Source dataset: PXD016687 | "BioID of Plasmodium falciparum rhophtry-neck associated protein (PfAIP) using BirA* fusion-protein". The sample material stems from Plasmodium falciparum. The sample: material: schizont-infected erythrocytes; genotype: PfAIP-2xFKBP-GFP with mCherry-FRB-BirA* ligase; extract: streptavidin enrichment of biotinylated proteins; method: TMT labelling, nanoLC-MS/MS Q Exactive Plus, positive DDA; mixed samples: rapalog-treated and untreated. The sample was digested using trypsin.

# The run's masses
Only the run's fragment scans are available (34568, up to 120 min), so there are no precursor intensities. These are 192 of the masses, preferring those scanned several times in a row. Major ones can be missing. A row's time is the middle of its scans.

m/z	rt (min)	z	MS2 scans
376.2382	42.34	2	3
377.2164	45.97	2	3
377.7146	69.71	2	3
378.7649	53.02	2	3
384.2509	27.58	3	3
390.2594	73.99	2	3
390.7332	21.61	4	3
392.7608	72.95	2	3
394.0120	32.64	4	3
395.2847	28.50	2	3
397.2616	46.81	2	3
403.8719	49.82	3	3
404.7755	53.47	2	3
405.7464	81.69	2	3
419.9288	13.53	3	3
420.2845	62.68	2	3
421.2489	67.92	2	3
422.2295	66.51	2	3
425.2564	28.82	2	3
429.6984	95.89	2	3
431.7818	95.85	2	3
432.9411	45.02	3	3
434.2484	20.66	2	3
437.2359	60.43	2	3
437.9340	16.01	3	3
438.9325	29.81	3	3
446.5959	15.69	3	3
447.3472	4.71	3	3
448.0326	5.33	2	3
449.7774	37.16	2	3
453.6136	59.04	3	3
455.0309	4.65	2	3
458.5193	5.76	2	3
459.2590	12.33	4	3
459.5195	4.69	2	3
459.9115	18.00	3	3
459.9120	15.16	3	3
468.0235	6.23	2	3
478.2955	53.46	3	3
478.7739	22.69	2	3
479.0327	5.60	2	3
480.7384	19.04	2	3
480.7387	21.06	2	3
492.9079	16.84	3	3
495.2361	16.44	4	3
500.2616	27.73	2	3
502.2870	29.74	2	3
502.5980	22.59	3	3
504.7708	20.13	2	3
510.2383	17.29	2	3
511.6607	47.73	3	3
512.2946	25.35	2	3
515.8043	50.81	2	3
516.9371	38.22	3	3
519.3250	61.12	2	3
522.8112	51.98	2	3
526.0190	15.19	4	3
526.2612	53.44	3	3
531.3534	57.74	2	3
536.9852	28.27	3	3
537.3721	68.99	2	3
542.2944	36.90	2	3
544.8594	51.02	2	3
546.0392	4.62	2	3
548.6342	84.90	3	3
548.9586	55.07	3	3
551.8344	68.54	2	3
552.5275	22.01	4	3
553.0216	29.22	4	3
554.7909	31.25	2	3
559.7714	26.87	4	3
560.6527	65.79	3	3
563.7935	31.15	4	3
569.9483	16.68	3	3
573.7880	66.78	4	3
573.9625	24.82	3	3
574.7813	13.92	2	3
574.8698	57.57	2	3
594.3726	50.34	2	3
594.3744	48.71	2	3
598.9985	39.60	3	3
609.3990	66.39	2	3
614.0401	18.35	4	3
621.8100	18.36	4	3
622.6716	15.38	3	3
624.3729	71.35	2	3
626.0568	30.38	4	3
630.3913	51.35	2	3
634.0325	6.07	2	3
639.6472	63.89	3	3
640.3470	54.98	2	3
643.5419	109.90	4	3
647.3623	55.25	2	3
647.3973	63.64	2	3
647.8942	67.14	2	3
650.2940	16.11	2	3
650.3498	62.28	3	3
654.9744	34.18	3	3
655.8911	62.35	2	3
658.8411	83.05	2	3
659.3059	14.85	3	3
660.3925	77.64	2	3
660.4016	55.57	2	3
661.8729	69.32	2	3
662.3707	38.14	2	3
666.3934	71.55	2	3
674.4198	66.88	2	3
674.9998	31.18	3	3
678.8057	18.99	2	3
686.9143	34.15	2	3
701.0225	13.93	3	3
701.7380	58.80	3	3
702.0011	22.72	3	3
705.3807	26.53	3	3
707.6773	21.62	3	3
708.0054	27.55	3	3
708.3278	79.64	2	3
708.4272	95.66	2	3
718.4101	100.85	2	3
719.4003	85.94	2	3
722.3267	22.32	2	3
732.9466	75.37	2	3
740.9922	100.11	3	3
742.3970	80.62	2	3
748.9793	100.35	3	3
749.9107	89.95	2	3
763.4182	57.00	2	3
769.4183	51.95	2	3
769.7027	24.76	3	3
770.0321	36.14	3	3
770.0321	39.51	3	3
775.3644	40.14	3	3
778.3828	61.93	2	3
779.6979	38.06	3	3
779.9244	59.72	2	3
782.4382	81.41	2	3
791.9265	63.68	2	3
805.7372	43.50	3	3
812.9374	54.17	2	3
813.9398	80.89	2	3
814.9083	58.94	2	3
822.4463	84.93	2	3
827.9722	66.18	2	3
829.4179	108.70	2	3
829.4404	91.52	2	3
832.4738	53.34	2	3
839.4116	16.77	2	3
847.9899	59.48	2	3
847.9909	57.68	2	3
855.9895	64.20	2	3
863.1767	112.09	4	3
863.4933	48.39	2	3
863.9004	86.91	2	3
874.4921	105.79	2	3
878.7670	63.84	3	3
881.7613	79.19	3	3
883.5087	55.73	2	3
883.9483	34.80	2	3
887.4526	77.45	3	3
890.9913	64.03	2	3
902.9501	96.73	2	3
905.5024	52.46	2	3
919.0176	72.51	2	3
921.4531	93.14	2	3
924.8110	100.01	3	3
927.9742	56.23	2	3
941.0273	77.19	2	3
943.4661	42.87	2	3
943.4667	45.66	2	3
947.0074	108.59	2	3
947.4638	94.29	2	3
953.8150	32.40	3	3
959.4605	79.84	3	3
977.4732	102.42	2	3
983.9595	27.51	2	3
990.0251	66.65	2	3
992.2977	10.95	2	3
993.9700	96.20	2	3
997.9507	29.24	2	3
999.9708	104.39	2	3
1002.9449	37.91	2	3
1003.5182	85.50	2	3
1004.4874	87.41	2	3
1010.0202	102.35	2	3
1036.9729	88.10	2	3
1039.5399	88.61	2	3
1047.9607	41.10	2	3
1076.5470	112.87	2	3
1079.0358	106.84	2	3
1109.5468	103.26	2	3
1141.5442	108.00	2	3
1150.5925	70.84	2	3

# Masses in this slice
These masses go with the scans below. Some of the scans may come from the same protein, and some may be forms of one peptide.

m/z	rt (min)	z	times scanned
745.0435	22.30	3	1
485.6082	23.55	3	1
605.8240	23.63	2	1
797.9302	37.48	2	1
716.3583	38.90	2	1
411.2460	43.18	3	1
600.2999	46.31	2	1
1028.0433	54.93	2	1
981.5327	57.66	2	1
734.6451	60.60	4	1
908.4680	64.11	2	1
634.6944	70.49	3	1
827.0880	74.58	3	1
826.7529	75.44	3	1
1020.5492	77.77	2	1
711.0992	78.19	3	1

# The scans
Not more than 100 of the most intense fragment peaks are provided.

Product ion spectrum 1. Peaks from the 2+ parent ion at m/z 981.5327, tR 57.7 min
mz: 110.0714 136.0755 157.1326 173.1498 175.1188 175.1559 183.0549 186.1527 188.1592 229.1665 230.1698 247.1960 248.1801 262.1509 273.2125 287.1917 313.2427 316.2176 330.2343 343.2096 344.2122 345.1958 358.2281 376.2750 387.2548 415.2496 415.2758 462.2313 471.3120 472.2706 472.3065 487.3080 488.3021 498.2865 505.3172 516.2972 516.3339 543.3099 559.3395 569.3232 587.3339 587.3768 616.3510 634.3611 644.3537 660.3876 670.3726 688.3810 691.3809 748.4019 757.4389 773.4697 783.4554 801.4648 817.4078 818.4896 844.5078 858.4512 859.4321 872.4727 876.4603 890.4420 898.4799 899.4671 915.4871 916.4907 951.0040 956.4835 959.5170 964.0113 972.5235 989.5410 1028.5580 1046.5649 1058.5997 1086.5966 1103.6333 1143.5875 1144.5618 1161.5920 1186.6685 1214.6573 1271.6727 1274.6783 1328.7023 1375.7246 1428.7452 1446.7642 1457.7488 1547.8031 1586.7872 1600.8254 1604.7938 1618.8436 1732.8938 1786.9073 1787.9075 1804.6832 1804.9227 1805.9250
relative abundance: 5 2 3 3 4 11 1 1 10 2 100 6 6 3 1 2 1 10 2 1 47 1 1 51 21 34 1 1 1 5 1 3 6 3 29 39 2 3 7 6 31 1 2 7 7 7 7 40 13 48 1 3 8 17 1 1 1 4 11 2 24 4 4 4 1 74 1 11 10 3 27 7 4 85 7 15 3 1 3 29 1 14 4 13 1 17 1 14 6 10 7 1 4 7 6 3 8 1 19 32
Ions assigned:
230.17: intact tag
316.22: a1
344.21: b1
376.28: y1
387.25: a2
415.25: b2
487.31: y2-18
488.30: a3
498.29: b3-18
505.32: y2
516.30: b3
559.34: a4
569.32: b4-18
587.33: b4
616.35: y3-18
634.36: y3
660.39: a5
670.37: b5-18
688.38: b5
691.38: y4
748.40: y5
773.47: a6
783.46: b6-18
801.46: b6
858.45: y6-18
859.43: y6-17
876.46: y6
898.48: b7-18
899.47: b7-17
916.49: b7
956.48: b8-17
972.52: precursor-18^2
989.54: y7
1028.56: y8-18
1046.56: y8
1058.60: a9
1086.60: b9
1143.59: y9-18
1144.56: y9-17
1161.59: y9
1186.67: a10
1214.66: b10
1271.67: b11
1274.68: y10
1328.70: b12
1375.72: y11
1428.75: y12-18
1446.76: y12
1457.75: b13
1547.80: y13
1586.79: b14
1600.83: y14-18
1618.84: y14
Rank 1: (tmt)-NATATIN(deam)GLQGGEEK(tmt) (99%)
Source protein: Chromodomain-helicase-DNA-binding protein 1 homolog, putative (PF3D7_1023900, Q8IJG6)

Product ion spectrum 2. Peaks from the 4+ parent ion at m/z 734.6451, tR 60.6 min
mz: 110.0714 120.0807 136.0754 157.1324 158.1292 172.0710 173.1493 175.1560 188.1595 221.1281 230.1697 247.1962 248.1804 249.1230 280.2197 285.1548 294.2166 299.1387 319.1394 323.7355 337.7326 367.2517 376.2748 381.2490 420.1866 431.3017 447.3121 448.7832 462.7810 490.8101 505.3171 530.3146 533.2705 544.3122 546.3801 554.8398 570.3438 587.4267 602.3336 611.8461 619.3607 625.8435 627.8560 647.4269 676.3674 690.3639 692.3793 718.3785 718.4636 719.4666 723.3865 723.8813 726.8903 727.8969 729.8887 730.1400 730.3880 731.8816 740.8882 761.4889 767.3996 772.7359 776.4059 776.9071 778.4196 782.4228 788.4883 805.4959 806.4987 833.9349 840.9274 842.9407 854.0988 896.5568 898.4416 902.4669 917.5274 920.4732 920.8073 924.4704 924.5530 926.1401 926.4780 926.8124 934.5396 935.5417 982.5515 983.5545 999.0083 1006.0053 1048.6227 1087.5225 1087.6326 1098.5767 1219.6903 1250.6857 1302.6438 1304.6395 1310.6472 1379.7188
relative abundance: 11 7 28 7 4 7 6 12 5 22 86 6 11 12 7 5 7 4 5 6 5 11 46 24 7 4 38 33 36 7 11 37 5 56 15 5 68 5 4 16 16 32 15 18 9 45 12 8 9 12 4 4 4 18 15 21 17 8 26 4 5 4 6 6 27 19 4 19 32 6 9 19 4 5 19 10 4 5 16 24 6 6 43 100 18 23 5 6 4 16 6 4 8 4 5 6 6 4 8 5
Ions assigned:
136.08: immonium Y
230.17: intact tag
294.22: b1^2
337.73: b2^2
376.27: y1
381.25: b3^2
462.78: b4^2
505.32: y2
544.31: b5^2
570.34: y5^2
587.43: b1
602.33: y3-17
619.36: y3
625.84: b6^2
627.86: y6^2
690.36: b7^2
692.38: y7^2
718.38: b12^3
727.90: y8^2
729.89: precursor-18^4
730.14: precursor-17^4
730.39: precursor-17^4 13C
731.88: b8-18^2
740.89: b8^2
761.49: b3
767.40: b9-18^2
772.74: b13^3
776.41: b9^2
776.91: b9^2 13C
778.42: y9^2
782.42: y4
833.93: y10-18^2
840.93: b10^2
842.94: y10^2
896.56: a4
898.44: b11^2
924.47: y11^2
924.55: b4
1006.01: y12^2
1250.69: b6
1379.72: b7
Rank 1: (tmt)-K(tmt)SSYYYETAEDK(tmt)YNEK(tmt) isolated at M+1 (99%)
Source protein: Chromodomain-helicase-DNA-binding protein 1 homolog, putative (PF3D7_1023900, Q8IJG6)

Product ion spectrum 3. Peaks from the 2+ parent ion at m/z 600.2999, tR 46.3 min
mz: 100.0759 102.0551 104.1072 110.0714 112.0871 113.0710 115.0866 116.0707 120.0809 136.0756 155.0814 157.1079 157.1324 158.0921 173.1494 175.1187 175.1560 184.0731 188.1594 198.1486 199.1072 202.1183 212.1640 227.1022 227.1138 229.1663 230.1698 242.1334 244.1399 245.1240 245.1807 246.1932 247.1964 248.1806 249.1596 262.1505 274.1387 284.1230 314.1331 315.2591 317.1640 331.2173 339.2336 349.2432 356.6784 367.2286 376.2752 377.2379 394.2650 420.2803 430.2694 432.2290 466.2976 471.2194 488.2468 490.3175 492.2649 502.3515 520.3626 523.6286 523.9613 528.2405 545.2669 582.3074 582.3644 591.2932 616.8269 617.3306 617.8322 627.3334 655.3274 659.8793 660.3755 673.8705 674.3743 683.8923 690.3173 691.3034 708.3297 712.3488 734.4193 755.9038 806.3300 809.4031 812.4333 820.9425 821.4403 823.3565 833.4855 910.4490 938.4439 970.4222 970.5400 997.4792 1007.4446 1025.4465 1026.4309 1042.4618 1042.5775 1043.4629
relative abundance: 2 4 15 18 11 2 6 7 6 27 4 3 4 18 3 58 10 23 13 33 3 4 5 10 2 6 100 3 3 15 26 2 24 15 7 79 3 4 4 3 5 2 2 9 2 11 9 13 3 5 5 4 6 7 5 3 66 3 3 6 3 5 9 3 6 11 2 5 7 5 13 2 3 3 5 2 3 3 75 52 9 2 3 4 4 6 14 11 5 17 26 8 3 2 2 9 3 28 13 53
Ions assigned:
102.06: immonium E
112.09: immonium R-17
120.08: immonium F
136.08: immonium Y
155.08: GP internal
157.11: y1-18
158.09: y1-17
175.12: y1
199.11: PE-28 internal
227.10: PE internal
230.17: intact tag
244.14: y2-18
245.12: y2-17
262.15: y2
284.12: GPE internal
314.13: PES internal
349.24: a1
377.24: b1
471.22: y4-17
488.25: y4
492.26: b2
528.24: y5-17
545.27: y5
591.29: precursor-18^2
627.33: a3
655.33: b3
690.32: y6-18
691.30: y6-17
708.33: y6
712.35: b4
806.33: y7-17
809.40: b5
823.36: y7
910.45: a6
938.44: b6
Rank 1: (tmt)-FDYGPESR (99%)
Source protein: DNA-directed RNA polymerase subunit (PF3D7_0318200, O77375)

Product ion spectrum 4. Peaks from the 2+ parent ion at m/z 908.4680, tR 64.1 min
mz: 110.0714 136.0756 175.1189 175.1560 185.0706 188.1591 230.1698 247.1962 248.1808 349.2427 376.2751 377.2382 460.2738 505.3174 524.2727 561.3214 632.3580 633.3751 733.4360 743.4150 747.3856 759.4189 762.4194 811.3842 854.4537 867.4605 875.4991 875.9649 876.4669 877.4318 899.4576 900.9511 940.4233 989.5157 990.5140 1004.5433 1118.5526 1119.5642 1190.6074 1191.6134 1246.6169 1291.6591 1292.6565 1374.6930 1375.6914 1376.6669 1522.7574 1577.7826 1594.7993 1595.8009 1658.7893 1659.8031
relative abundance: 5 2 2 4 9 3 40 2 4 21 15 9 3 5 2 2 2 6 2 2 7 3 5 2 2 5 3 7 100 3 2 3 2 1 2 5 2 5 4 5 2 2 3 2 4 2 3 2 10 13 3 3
Ions assigned:
230.17: intact tag
349.24: a1
376.28: y1
377.24: b1
460.27: b2-64
505.32: y2
524.27: b2
561.32: b3-64
632.36: b4-64
633.38: y3
747.39: b5-64
762.42: y4
811.38: b5
875.50: y5
875.96: precursor-64^2
876.47: precursor-64^2 13C
899.46: precursor-17^2
940.42: b6
989.52: b7-64
990.51: b7-64 13C
1004.54: y6
1118.55: b8-64
1119.56: y7
1190.61: y8
1191.61: y8 13C
1246.62: b9-64
1291.66: y9
1292.66: y9 13C
1374.69: y10-64
1375.69: y10-64 13C
Rank 1: (tmt)-FM(ox)TADEIEQEK(tmt) isolated at M+1 (99%)
Source protein: Chromodomain-helicase-DNA-binding protein 1 homolog, putative (PF3D7_1023900, Q8IJG6)

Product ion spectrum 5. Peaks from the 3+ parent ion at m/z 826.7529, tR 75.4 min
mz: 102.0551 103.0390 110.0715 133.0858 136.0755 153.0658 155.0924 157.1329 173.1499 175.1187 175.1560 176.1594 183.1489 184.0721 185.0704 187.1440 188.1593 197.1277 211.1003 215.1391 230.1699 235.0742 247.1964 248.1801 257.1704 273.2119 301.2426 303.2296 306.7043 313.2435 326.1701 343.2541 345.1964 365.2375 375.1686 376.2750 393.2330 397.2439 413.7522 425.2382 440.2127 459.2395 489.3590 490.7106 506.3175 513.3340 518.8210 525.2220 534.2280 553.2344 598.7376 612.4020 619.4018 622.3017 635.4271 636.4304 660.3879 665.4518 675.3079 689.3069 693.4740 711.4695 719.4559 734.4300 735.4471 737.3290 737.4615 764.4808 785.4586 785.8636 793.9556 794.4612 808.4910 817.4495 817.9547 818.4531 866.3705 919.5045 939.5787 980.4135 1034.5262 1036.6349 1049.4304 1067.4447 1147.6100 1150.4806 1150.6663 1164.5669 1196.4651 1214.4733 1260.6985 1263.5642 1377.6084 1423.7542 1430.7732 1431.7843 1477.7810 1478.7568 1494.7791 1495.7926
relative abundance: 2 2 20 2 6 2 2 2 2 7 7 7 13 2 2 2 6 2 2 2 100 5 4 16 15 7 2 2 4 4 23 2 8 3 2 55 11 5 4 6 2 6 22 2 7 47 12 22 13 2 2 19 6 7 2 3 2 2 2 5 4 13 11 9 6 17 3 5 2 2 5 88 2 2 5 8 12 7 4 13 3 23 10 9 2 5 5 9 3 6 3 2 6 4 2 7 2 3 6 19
Ions assigned:
102.06: immonium E
110.07: immonium H
136.08: immonium Y
230.17: intact tag
257.17: y2^2
306.70: y3^2
326.17: PID internal
345.20: b1
375.17: M(ox)LN internal
376.28: y1
413.75: y5^2
425.24: PIDV internal
440.21: NPID internal
459.24: b2
513.33: y2
518.82: y7^2
612.40: y3
622.30: b3
711.47: y4
737.33: b4
808.49: y5-18
866.37: b5
939.58: y6
980.41: b6
1036.63: y7
1049.43: b7-18
1067.44: b7
1150.48: b8-64
1150.67: y8
1196.47: b8-18
1214.47: b8
1263.56: b9-64
1377.61: b10-64
Rank 1: (tmt)-N(deam)NYDENSM(ox)LNPIDVVHK(tmt) isolated at M+1 (90%)
Source protein: DNA-directed RNA polymerase subunit (PF3D7_0318200, O77375)

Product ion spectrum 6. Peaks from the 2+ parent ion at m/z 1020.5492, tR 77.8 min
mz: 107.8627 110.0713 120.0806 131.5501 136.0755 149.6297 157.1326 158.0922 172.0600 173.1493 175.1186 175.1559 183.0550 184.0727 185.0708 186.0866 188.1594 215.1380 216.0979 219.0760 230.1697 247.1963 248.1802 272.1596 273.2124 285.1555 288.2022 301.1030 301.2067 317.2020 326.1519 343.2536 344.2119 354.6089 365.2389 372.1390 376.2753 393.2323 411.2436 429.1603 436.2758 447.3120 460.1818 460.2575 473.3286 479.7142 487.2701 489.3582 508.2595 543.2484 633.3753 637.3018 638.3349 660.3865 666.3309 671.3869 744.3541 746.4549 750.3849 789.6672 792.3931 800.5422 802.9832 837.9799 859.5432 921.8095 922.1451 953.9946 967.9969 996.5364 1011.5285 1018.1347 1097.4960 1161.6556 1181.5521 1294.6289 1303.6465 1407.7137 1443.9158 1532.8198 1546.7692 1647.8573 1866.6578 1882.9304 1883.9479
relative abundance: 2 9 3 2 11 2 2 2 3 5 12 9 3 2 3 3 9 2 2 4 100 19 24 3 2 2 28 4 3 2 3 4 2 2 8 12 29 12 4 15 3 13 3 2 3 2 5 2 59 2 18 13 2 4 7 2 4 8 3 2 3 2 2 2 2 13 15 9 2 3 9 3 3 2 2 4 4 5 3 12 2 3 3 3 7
Ions assigned:
136.08: immonium Y
230.17: intact tag
365.24: a1
376.28: y1
393.23: b1
447.31: y2
508.26: b2
633.38: y4
637.30: b3
746.45: y5
750.38: b4
859.54: y6
1161.66: y9
1181.55: b8
1294.63: b9
1407.71: b10
1532.82: y12
1647.86: y13
Rank 1: (tmt)-YN(deam)EIENTSLIGEAK(tmt) (99%)
Source protein: Chromodomain-helicase-DNA-binding protein 1 homolog, putative (PF3D7_1023900, Q8IJG6)

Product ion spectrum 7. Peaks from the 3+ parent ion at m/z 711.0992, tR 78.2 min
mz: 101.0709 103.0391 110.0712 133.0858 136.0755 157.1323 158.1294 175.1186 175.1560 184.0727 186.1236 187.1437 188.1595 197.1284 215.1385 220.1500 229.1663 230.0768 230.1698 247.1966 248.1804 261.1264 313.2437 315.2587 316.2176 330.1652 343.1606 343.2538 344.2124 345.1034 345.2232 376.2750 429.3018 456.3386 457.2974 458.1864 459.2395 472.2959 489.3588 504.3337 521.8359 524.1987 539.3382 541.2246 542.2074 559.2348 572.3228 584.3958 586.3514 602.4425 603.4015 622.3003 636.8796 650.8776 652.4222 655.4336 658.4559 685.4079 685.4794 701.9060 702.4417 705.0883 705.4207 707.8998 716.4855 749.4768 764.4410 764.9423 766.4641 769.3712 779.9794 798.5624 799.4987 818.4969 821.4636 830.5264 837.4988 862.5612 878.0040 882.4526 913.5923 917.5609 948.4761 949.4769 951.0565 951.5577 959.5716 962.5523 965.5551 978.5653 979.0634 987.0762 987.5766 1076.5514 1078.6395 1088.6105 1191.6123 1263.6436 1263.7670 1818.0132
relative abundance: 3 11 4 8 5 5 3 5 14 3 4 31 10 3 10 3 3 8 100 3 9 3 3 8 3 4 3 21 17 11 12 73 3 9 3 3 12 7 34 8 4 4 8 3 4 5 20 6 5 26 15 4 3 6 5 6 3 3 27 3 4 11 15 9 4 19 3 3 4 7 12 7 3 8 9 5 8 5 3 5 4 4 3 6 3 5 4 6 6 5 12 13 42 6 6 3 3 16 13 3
Ions assigned:
230.17: intact tag
316.22: a1
344.21: b1
376.28: y1
429.30: a2
457.30: b2
489.36: y2
521.84: b5^2
572.32: b3
586.35: b6^2
603.40: y3
650.88: b7^2
685.41: b4
705.09: precursor-17^3
705.42: precursor-17^3 13C
707.90: b8^2
716.49: y4
764.44: b9^2
764.94: b9^2 13C
779.98: y9^2
821.46: b10^2
830.53: y5
837.50: y10^2
878.00: b11^2
959.57: y6
1088.61: y7
Rank 1: (tmt)-NIDLK(tmt)EENINLK(tmt) isolated at M+1 (99%)
Source protein: Uncharacterized protein (PF3D7_1238500, Q8I538)

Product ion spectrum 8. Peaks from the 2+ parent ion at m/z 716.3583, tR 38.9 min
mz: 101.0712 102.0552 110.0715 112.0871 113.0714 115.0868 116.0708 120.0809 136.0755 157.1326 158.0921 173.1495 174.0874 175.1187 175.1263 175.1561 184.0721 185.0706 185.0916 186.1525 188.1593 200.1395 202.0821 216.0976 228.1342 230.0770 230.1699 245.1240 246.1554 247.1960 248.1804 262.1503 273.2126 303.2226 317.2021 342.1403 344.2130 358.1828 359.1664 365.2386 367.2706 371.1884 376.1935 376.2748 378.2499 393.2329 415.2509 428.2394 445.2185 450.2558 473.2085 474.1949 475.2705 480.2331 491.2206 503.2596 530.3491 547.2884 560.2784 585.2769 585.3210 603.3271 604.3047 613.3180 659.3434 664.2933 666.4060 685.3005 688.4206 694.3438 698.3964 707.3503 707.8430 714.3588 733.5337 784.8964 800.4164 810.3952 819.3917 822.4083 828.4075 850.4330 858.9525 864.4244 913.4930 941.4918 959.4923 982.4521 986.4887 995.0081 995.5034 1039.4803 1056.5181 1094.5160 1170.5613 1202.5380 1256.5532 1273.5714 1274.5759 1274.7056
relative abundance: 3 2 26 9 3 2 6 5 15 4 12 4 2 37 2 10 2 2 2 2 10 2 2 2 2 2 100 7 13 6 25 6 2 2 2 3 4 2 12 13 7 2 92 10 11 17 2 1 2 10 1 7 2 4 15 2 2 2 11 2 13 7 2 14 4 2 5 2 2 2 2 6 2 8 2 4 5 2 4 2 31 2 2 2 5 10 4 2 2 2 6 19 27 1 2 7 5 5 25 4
Ions assigned:
112.09: immonium R-17
136.08: immonium Y
158.09: y1-17
174.09: NS-28 internal
175.12: y1
184.07: NS-18 internal
200.14: NI-28 internal
202.08: NS internal
216.10: TN internal
228.13: NI internal
230.08: N(deam)N internal
230.17: intact tag
245.12: y2-17
262.15: y2
358.18: y3-18
359.17: y3-17
365.24: a1
376.19: y3
393.23: b1
450.26: b2
473.21: y4-18
474.19: y4-17
491.22: y4
585.32: a3
604.30: y5
613.32: b3
707.35: precursor-18^2
707.84: precursor-17^2
714.36: b4
800.42: a5
810.40: b5-18
819.39: y7
828.41: b5
913.49: a6
941.49: b6
982.45: y8
1039.48: y9
1056.52: b7
1170.56: b8
Rank 1: (tmt)-YGYTNIN(deam)NSR (99%)
Source protein: Derlin (PF3D7_1032500, Q8IJ82)

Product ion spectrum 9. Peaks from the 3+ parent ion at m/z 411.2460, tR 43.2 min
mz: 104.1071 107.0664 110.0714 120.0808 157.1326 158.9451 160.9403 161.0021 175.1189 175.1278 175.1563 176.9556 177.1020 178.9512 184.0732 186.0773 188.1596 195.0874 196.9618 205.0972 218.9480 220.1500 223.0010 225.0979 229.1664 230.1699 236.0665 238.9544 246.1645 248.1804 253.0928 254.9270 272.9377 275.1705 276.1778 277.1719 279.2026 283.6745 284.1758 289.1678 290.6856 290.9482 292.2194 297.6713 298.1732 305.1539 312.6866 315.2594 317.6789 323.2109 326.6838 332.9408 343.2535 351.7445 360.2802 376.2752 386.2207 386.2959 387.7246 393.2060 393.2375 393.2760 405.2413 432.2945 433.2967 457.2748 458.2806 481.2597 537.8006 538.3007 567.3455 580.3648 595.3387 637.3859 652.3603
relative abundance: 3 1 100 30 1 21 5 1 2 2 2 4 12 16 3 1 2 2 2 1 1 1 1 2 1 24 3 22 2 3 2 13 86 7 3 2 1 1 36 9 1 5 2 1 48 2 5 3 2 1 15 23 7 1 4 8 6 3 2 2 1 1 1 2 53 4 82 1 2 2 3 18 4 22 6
Ions assigned:
110.07: immonium H
120.08: immonium F
177.10: GF-28 internal
195.09: HG internal
205.10: GF internal
225.10: DH-28 internal
230.17: intact tag
253.09: DH internal
289.17: b3-18^2
290.69: y3^2
298.17: b3^2
315.26: a1
317.68: b4-18^2
326.68: b4^2
343.25: b1
376.28: y1
387.72: y5^2
405.24: precursor-18^3
433.30: y2
458.28: b2
567.35: a3
580.36: y3
595.34: b3
637.39: y4
652.36: b4
Rank 1: (tmt)-IDHGFGK(tmt) (98%)
Source protein: Chromodomain-helicase-DNA-binding protein 1 homolog, putative (PF3D7_1023900, Q8IJG6)

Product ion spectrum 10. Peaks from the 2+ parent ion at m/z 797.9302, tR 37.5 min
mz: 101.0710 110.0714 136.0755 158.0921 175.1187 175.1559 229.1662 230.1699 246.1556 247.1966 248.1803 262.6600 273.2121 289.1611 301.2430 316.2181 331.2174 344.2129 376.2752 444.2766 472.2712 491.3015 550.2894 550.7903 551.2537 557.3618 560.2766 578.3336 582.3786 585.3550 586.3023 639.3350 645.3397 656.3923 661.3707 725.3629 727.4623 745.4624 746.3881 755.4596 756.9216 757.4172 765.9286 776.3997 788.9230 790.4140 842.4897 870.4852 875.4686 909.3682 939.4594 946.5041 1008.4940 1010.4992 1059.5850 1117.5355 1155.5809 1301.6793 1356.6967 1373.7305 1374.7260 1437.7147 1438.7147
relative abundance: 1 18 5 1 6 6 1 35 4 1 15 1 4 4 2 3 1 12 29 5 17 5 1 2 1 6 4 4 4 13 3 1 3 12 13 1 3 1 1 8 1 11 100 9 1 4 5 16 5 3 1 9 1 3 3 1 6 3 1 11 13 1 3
Ions assigned:
101.07: immonium Q
230.17: intact tag
316.22: a1
344.21: b1
376.28: y1
444.28: a2
472.27: b2
491.30: y2
557.36: a3
578.33: y3
585.36: b3
656.39: b4
661.37: y4-64
725.36: y4
727.46: a5
755.46: b5
765.93: precursor-64^2
776.40: y5-64
788.92: precursor-18^2
842.49: a6
870.49: b6
875.47: y6-64
939.46: y6
946.50: y7-64
1010.50: y7
1059.59: y8-64
1155.58: b9-64
Rank 1: (tmt)-NQIAVDM(ox)SDK(tmt) (99%)
Source protein: Uncharacterized protein (PF3D7_1238500, Q8I538)

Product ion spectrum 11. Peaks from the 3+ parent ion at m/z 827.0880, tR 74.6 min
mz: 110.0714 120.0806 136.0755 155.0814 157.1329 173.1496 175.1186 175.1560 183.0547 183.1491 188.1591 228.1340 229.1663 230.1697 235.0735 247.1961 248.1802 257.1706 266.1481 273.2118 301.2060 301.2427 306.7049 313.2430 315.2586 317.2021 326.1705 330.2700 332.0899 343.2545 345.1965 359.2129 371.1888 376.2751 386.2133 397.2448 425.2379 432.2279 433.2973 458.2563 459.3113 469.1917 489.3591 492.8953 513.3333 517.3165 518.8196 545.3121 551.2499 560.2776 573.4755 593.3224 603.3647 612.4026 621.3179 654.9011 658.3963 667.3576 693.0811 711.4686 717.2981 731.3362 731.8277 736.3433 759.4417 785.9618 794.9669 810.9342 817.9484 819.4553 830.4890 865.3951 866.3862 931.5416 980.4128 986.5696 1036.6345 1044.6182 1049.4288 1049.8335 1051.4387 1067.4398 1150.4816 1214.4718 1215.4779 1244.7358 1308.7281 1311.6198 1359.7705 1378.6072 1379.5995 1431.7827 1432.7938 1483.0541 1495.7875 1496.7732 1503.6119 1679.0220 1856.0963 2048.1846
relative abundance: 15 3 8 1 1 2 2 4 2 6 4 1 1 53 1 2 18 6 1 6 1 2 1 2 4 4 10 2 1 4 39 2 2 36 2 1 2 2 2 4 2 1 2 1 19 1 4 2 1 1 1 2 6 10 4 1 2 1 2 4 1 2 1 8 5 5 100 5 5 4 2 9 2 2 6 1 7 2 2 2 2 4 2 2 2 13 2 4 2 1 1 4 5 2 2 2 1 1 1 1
Ions assigned:
110.07: immonium H
136.08: immonium Y
230.17: intact tag
257.17: y2^2
306.70: y3^2
326.17: PID internal
376.28: y1
425.24: PIDV internal
458.26: b2
513.33: y2
518.82: y7^2
593.32: a3
612.40: y3
621.32: b3
711.47: y4
736.34: b4
865.40: b5
980.41: b6
1036.63: y7
1049.43: b7-18
1067.44: b7
1150.48: b8-64
1214.47: b8
1215.48: b8 13C
Rank 1: (tmt)-NNYDEN(deam)SM(ox)LNPIDVVHK(tmt) isolated at M+2 (90%)
Source protein: DNA-directed RNA polymerase subunit (PF3D7_0318200, O77375)

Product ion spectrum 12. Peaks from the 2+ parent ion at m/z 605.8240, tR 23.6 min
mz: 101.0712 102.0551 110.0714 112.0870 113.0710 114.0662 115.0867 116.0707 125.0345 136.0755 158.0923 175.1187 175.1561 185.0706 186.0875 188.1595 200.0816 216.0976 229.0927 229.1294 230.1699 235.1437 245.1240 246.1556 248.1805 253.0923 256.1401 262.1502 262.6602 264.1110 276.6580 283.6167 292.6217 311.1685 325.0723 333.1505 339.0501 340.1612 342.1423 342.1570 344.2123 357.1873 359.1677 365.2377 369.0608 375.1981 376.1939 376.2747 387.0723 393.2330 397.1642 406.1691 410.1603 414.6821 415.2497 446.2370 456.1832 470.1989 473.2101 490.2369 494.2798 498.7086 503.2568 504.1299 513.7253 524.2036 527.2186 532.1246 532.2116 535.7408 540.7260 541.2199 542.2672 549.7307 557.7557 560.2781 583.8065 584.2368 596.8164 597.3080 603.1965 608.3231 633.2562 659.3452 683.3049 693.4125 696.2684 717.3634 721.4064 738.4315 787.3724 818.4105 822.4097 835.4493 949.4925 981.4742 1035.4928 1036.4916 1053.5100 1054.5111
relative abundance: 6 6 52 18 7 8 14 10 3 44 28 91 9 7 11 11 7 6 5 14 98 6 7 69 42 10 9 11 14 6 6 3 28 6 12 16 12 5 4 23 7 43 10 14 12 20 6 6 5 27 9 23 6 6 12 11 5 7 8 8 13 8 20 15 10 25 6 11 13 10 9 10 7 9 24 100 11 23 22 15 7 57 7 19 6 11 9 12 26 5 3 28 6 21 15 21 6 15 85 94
Relative to scan 8, the neutral mass is about 221.07 Da lighter. Shared peaks include that scan's b1, y1, y2 and y3. Shifted by that mass: scan 8's b7 to 835.45 (b5 here), b8 to 949.49 (b6 here), y9 to 818.41 (y7 here).
Ions assigned:
112.09: immonium R-17
136.08: immonium Y
158.09: y1-17
175.12: y1
230.17: intact tag
245.12: y2-17
262.15: y2
359.17: y3-17
365.24: a1
376.19: y3
393.23: b1
473.21: y4-17
490.24: y4
494.28: b2
596.82: precursor-18^2
597.31: precursor-17^2
608.32: b3
693.41: a4
717.36: y6
721.41: b4
818.41: y7
835.45: b5
949.49: b6
Rank 1: (tmt)-YTNINNSR (99%)
Source protein: Derlin (PF3D7_1032500, Q8IJ82)

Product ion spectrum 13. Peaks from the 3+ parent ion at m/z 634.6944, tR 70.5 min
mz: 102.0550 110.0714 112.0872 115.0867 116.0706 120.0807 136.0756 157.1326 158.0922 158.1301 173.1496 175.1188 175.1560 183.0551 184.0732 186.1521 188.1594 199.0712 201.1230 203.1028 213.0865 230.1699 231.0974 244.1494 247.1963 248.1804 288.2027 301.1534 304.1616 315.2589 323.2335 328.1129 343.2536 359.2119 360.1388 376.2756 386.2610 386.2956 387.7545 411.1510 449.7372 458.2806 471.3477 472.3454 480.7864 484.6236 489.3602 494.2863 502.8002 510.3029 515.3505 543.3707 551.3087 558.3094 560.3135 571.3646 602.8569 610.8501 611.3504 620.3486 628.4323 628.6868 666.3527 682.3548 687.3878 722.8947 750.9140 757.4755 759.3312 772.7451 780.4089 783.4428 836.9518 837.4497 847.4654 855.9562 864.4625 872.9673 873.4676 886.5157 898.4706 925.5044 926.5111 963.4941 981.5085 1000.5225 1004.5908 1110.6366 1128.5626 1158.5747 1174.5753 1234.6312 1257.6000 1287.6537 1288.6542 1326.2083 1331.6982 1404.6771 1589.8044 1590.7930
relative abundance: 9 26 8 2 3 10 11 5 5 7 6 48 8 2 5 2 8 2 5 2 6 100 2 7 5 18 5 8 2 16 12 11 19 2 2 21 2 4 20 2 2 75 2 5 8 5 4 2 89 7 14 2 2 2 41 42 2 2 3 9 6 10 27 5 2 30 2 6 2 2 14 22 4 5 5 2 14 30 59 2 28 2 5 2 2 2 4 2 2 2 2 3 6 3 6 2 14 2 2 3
Ions assigned:
102.06: immonium E
112.09: immonium R-17
158.09: y1-17
175.12: y1
203.10: TE-28 internal
213.09: PD internal
230.17: intact tag
231.10: TE internal
315.26: a1
323.23: y3^2
328.11: PDD internal
343.25: b1
360.14: TEE internal
387.75: y4^2
458.28: b2
471.35: IK(tmt) internal
494.29: y6-17^2
502.80: y6^2
515.35: y2-17
543.37: a3
551.31: y7-18^2
560.31: y7^2
571.36: b3
628.43: y3-17
628.69: precursor-18^3
666.35: y9^2
722.89: y10^2
757.48: y4-17
780.41: y11^2
783.44: b5
855.96: b11-17^2
886.52: y5-17
898.47: b6
981.51: b7-18
1004.59: y6
1128.56: b8
1257.60: b9
1331.70: y9
Rank 1: (tmt)-IDLPDDTEEIK(tmt)R (99%)
Source protein: Protein phosphatase PPM5, putative (PF3D7_0810300, C0H4T6)

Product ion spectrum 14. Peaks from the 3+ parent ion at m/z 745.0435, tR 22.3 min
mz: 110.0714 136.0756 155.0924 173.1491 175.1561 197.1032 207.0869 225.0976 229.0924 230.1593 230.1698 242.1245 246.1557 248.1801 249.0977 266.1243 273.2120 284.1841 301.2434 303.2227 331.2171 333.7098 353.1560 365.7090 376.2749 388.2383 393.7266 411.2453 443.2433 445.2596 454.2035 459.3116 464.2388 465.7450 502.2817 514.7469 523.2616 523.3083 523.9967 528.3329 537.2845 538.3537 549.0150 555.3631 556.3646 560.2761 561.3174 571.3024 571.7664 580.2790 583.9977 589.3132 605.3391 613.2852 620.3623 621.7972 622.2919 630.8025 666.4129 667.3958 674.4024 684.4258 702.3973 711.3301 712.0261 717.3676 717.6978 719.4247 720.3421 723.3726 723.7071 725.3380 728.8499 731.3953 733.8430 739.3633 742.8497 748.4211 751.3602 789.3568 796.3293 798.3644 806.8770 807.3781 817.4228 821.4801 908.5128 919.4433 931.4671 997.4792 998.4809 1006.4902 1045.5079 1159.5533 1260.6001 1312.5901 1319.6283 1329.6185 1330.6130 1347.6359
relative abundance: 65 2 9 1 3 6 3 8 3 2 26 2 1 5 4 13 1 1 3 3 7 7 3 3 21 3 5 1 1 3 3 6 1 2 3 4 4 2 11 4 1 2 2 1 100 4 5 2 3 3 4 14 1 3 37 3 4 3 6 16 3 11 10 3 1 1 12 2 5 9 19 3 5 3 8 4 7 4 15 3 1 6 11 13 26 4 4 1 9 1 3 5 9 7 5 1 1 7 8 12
Ions assigned:
110.07: immonium H
197.10: SH-28 internal
207.09: SH-18 internal
225.10: SH internal
229.09: NN internal
230.17: intact tag
266.12: HQ internal
303.22: a1
331.22: b1
353.16: SHQ internal
376.27: y1
388.24: b2
411.25: y5-64^2
443.24: y5^2
445.26: b3
454.20: TSHQ internal
459.31: y2-64
502.28: b4
523.31: y2
537.28: y7^2
556.36: y3-64
561.32: a5
571.30: b5-18
589.31: b5
620.36: y3
674.40: a6
684.43: y4-64
702.40: b6
723.37: precursor-64^3
723.71: precursor-64^3 13C
731.40: y4-17
733.84: b13-18^2
742.85: b13^2
748.42: y4
798.36: b14-17^2
806.88: b14^2
807.38: b14^2 13C
817.42: b7
821.48: y5-64
908.51: y6-64
931.47: b8
1045.51: b9
1159.55: b10
1260.60: b11
1319.63: a12
1329.62: b12-18
1330.61: b12-17
1347.64: b12
Rank 1: (tmt)-TGGGSLDNNNTSHQPM(ox)K(tmt) isolated at M+1 (99%)
Source protein: Chromodomain-helicase-DNA-binding protein 1 homolog, putative (PF3D7_1023900, Q8IJG6)

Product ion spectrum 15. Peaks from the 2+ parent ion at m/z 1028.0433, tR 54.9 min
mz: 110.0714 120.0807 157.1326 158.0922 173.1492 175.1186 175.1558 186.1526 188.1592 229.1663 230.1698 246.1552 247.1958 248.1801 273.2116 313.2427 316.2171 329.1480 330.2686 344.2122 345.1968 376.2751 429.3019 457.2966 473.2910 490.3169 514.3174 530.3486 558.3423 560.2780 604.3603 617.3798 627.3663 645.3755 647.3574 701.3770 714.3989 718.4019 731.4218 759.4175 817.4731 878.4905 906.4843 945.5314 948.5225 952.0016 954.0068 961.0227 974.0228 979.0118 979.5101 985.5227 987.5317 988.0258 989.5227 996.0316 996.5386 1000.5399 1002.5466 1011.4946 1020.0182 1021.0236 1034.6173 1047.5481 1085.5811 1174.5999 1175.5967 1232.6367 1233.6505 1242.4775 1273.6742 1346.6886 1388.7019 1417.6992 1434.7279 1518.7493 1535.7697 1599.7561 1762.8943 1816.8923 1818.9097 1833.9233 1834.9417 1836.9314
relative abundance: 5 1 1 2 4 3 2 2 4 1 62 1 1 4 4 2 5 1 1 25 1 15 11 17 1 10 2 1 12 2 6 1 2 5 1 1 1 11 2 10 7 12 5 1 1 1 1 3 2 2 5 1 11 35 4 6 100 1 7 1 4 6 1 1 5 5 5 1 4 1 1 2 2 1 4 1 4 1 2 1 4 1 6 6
Ions assigned:
120.08: immonium F
230.17: intact tag
316.22: a1
344.21: b1
376.28: y1
429.30: a2
457.30: b2
473.29: y2-17
490.32: y2
530.35: a3
558.34: b3
604.36: y3
617.38: a4
627.37: b4-18
645.38: b4
701.38: y4-17
718.40: y4
731.42: a5
759.42: b5
817.47: y5
878.49: a6
906.48: b6
945.53: y6
985.52: y7-17
989.52: b7-64
996.03: precursor-64^2
1002.55: y7
1085.58: y8-64
1174.60: b9-64
1175.60: b9-64 13C
1273.67: b10-64
Rank 1: (tmt)-NLTSNFM(ox)GQVNNNK(tmt) (99%)
Source protein: Chromodomain-helicase-DNA-binding protein 1 homolog, putative (PF3D7_1023900, Q8IJG6)

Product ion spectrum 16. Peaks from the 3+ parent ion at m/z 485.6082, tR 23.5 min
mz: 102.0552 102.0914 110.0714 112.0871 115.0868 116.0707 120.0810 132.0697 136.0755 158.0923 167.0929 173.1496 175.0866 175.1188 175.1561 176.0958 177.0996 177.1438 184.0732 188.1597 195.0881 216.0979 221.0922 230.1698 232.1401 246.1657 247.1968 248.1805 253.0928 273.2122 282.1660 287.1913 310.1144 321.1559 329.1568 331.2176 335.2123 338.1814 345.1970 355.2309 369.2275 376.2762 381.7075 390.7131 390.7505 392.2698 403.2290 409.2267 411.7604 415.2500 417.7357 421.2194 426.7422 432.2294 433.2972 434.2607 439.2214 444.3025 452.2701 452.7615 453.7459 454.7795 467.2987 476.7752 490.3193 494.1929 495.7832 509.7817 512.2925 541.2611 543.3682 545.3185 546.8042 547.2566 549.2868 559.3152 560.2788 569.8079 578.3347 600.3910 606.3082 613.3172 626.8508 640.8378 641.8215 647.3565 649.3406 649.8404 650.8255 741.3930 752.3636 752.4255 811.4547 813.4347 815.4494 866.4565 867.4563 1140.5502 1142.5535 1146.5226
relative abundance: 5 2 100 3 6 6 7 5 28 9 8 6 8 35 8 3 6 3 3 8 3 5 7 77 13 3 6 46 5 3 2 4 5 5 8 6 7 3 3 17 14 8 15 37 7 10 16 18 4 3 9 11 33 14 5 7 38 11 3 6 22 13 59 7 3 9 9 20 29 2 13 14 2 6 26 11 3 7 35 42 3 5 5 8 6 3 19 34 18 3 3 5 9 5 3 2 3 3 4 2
Ions assigned:
112.09: immonium R-17
136.08: immonium Y
158.09: y1-17
175.12: y1
230.17: intact tag
321.16: y2-17
338.18: y2
432.23: b2
452.76: b4^2
454.78: y5^2
509.78: b5^2
512.29: y6^2
547.26: b3
559.32: b6^2
569.81: y7^2
Rank 1: (tmt)-SN(deam)DK(tmt)NVYR (99%)
Source protein: Uncharacterized protein (PF3D7_1238500, Q8I538)

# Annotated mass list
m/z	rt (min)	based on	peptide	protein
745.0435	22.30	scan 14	(tmt)-TGGGSLDNNNTSHQPM(ox)K(tmt) isolated at M+1	Chromodomain-helicase-DNA-binding protein 1 homolog, putative (Q8IJG6)
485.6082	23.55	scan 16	(tmt)-SN(deam)DK(tmt)NVYR	Uncharacterized protein (Q8I538)
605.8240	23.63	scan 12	(tmt)-YTNINNSR	Derlin (Q8IJ82)
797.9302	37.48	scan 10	(tmt)-NQIAVDM(ox)SDK(tmt)	Uncharacterized protein (Q8I538)
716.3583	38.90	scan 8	(tmt)-YGYTNIN(deam)NSR	Derlin (Q8IJ82)
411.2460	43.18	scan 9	(tmt)-IDHGFGK(tmt)	Chromodomain-helicase-DNA-binding protein 1 homolog, putative (Q8IJG6)
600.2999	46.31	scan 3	(tmt)-FDYGPESR	DNA-directed RNA polymerase subunit (O77375)
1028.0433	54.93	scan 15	(tmt)-NLTSNFM(ox)GQVNNNK(tmt)	Chromodomain-helicase-DNA-binding protein 1 homolog, putative (Q8IJG6)
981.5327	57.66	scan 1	(tmt)-NATATIN(deam)GLQGGEEK(tmt)	Chromodomain-helicase-DNA-binding protein 1 homolog, putative (Q8IJG6)
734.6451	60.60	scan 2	(tmt)-K(tmt)SSYYYETAEDK(tmt)YNEK(tmt) isolated at M+1	Chromodomain-helicase-DNA-binding protein 1 homolog, putative (Q8IJG6)
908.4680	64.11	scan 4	(tmt)-FM(ox)TADEIEQEK(tmt) isolated at M+1	Chromodomain-helicase-DNA-binding protein 1 homolog, putative (Q8IJG6)
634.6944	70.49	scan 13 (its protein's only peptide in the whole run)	(tmt)-IDLPDDTEEIK(tmt)R	Protein phosphatase PPM5, putative (C0H4T6) (rests on one peptide)
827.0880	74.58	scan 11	(tmt)-NNYDEN(deam)SM(ox)LNPIDVVHK(tmt) isolated at M+2	DNA-directed RNA polymerase subunit (O77375)
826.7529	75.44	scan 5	(tmt)-N(deam)NYDENSM(ox)LNPIDVVHK(tmt) isolated at M+1	DNA-directed RNA polymerase subunit (O77375)
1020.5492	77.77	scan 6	(tmt)-YN(deam)EIENTSLIGEAK(tmt)	Chromodomain-helicase-DNA-binding protein 1 homolog, putative (Q8IJG6)
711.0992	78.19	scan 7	(tmt)-NIDLK(tmt)EENINLK(tmt) isolated at M+1	Uncharacterized protein (Q8I538)

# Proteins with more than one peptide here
- Scans 1, 2, 4, 6, 9, 14 and 15: 7 peptides of Chromodomain-helicase-DNA-binding protein 1 homolog, putative (PF3D7_1023900, Q8IJG6). These scans cover residues 31-44, 310-326, 818-832, 882-897, 1179-1189, 1243-1249 and 1496-1509 of its 3328 residues.
- Scans 3, 5 and 11: 2 peptides of DNA-directed RNA polymerase subunit (PF3D7_0318200, O77375). These scans cover residues 946-953 and 1308-1324 of its 2457 residues.
- Scans 7, 10 and 16: 3 peptides of Uncharacterized protein (PF3D7_1238500, Q8I538). These scans cover residues 851-860, 1125-1136 and 1334-1341 of its 1812 residues.
- Scans 8 and 12: 2 peptides of Derlin (PF3D7_1032500, Q8IJ82). These scans cover residues 231-240 of its 263 residues.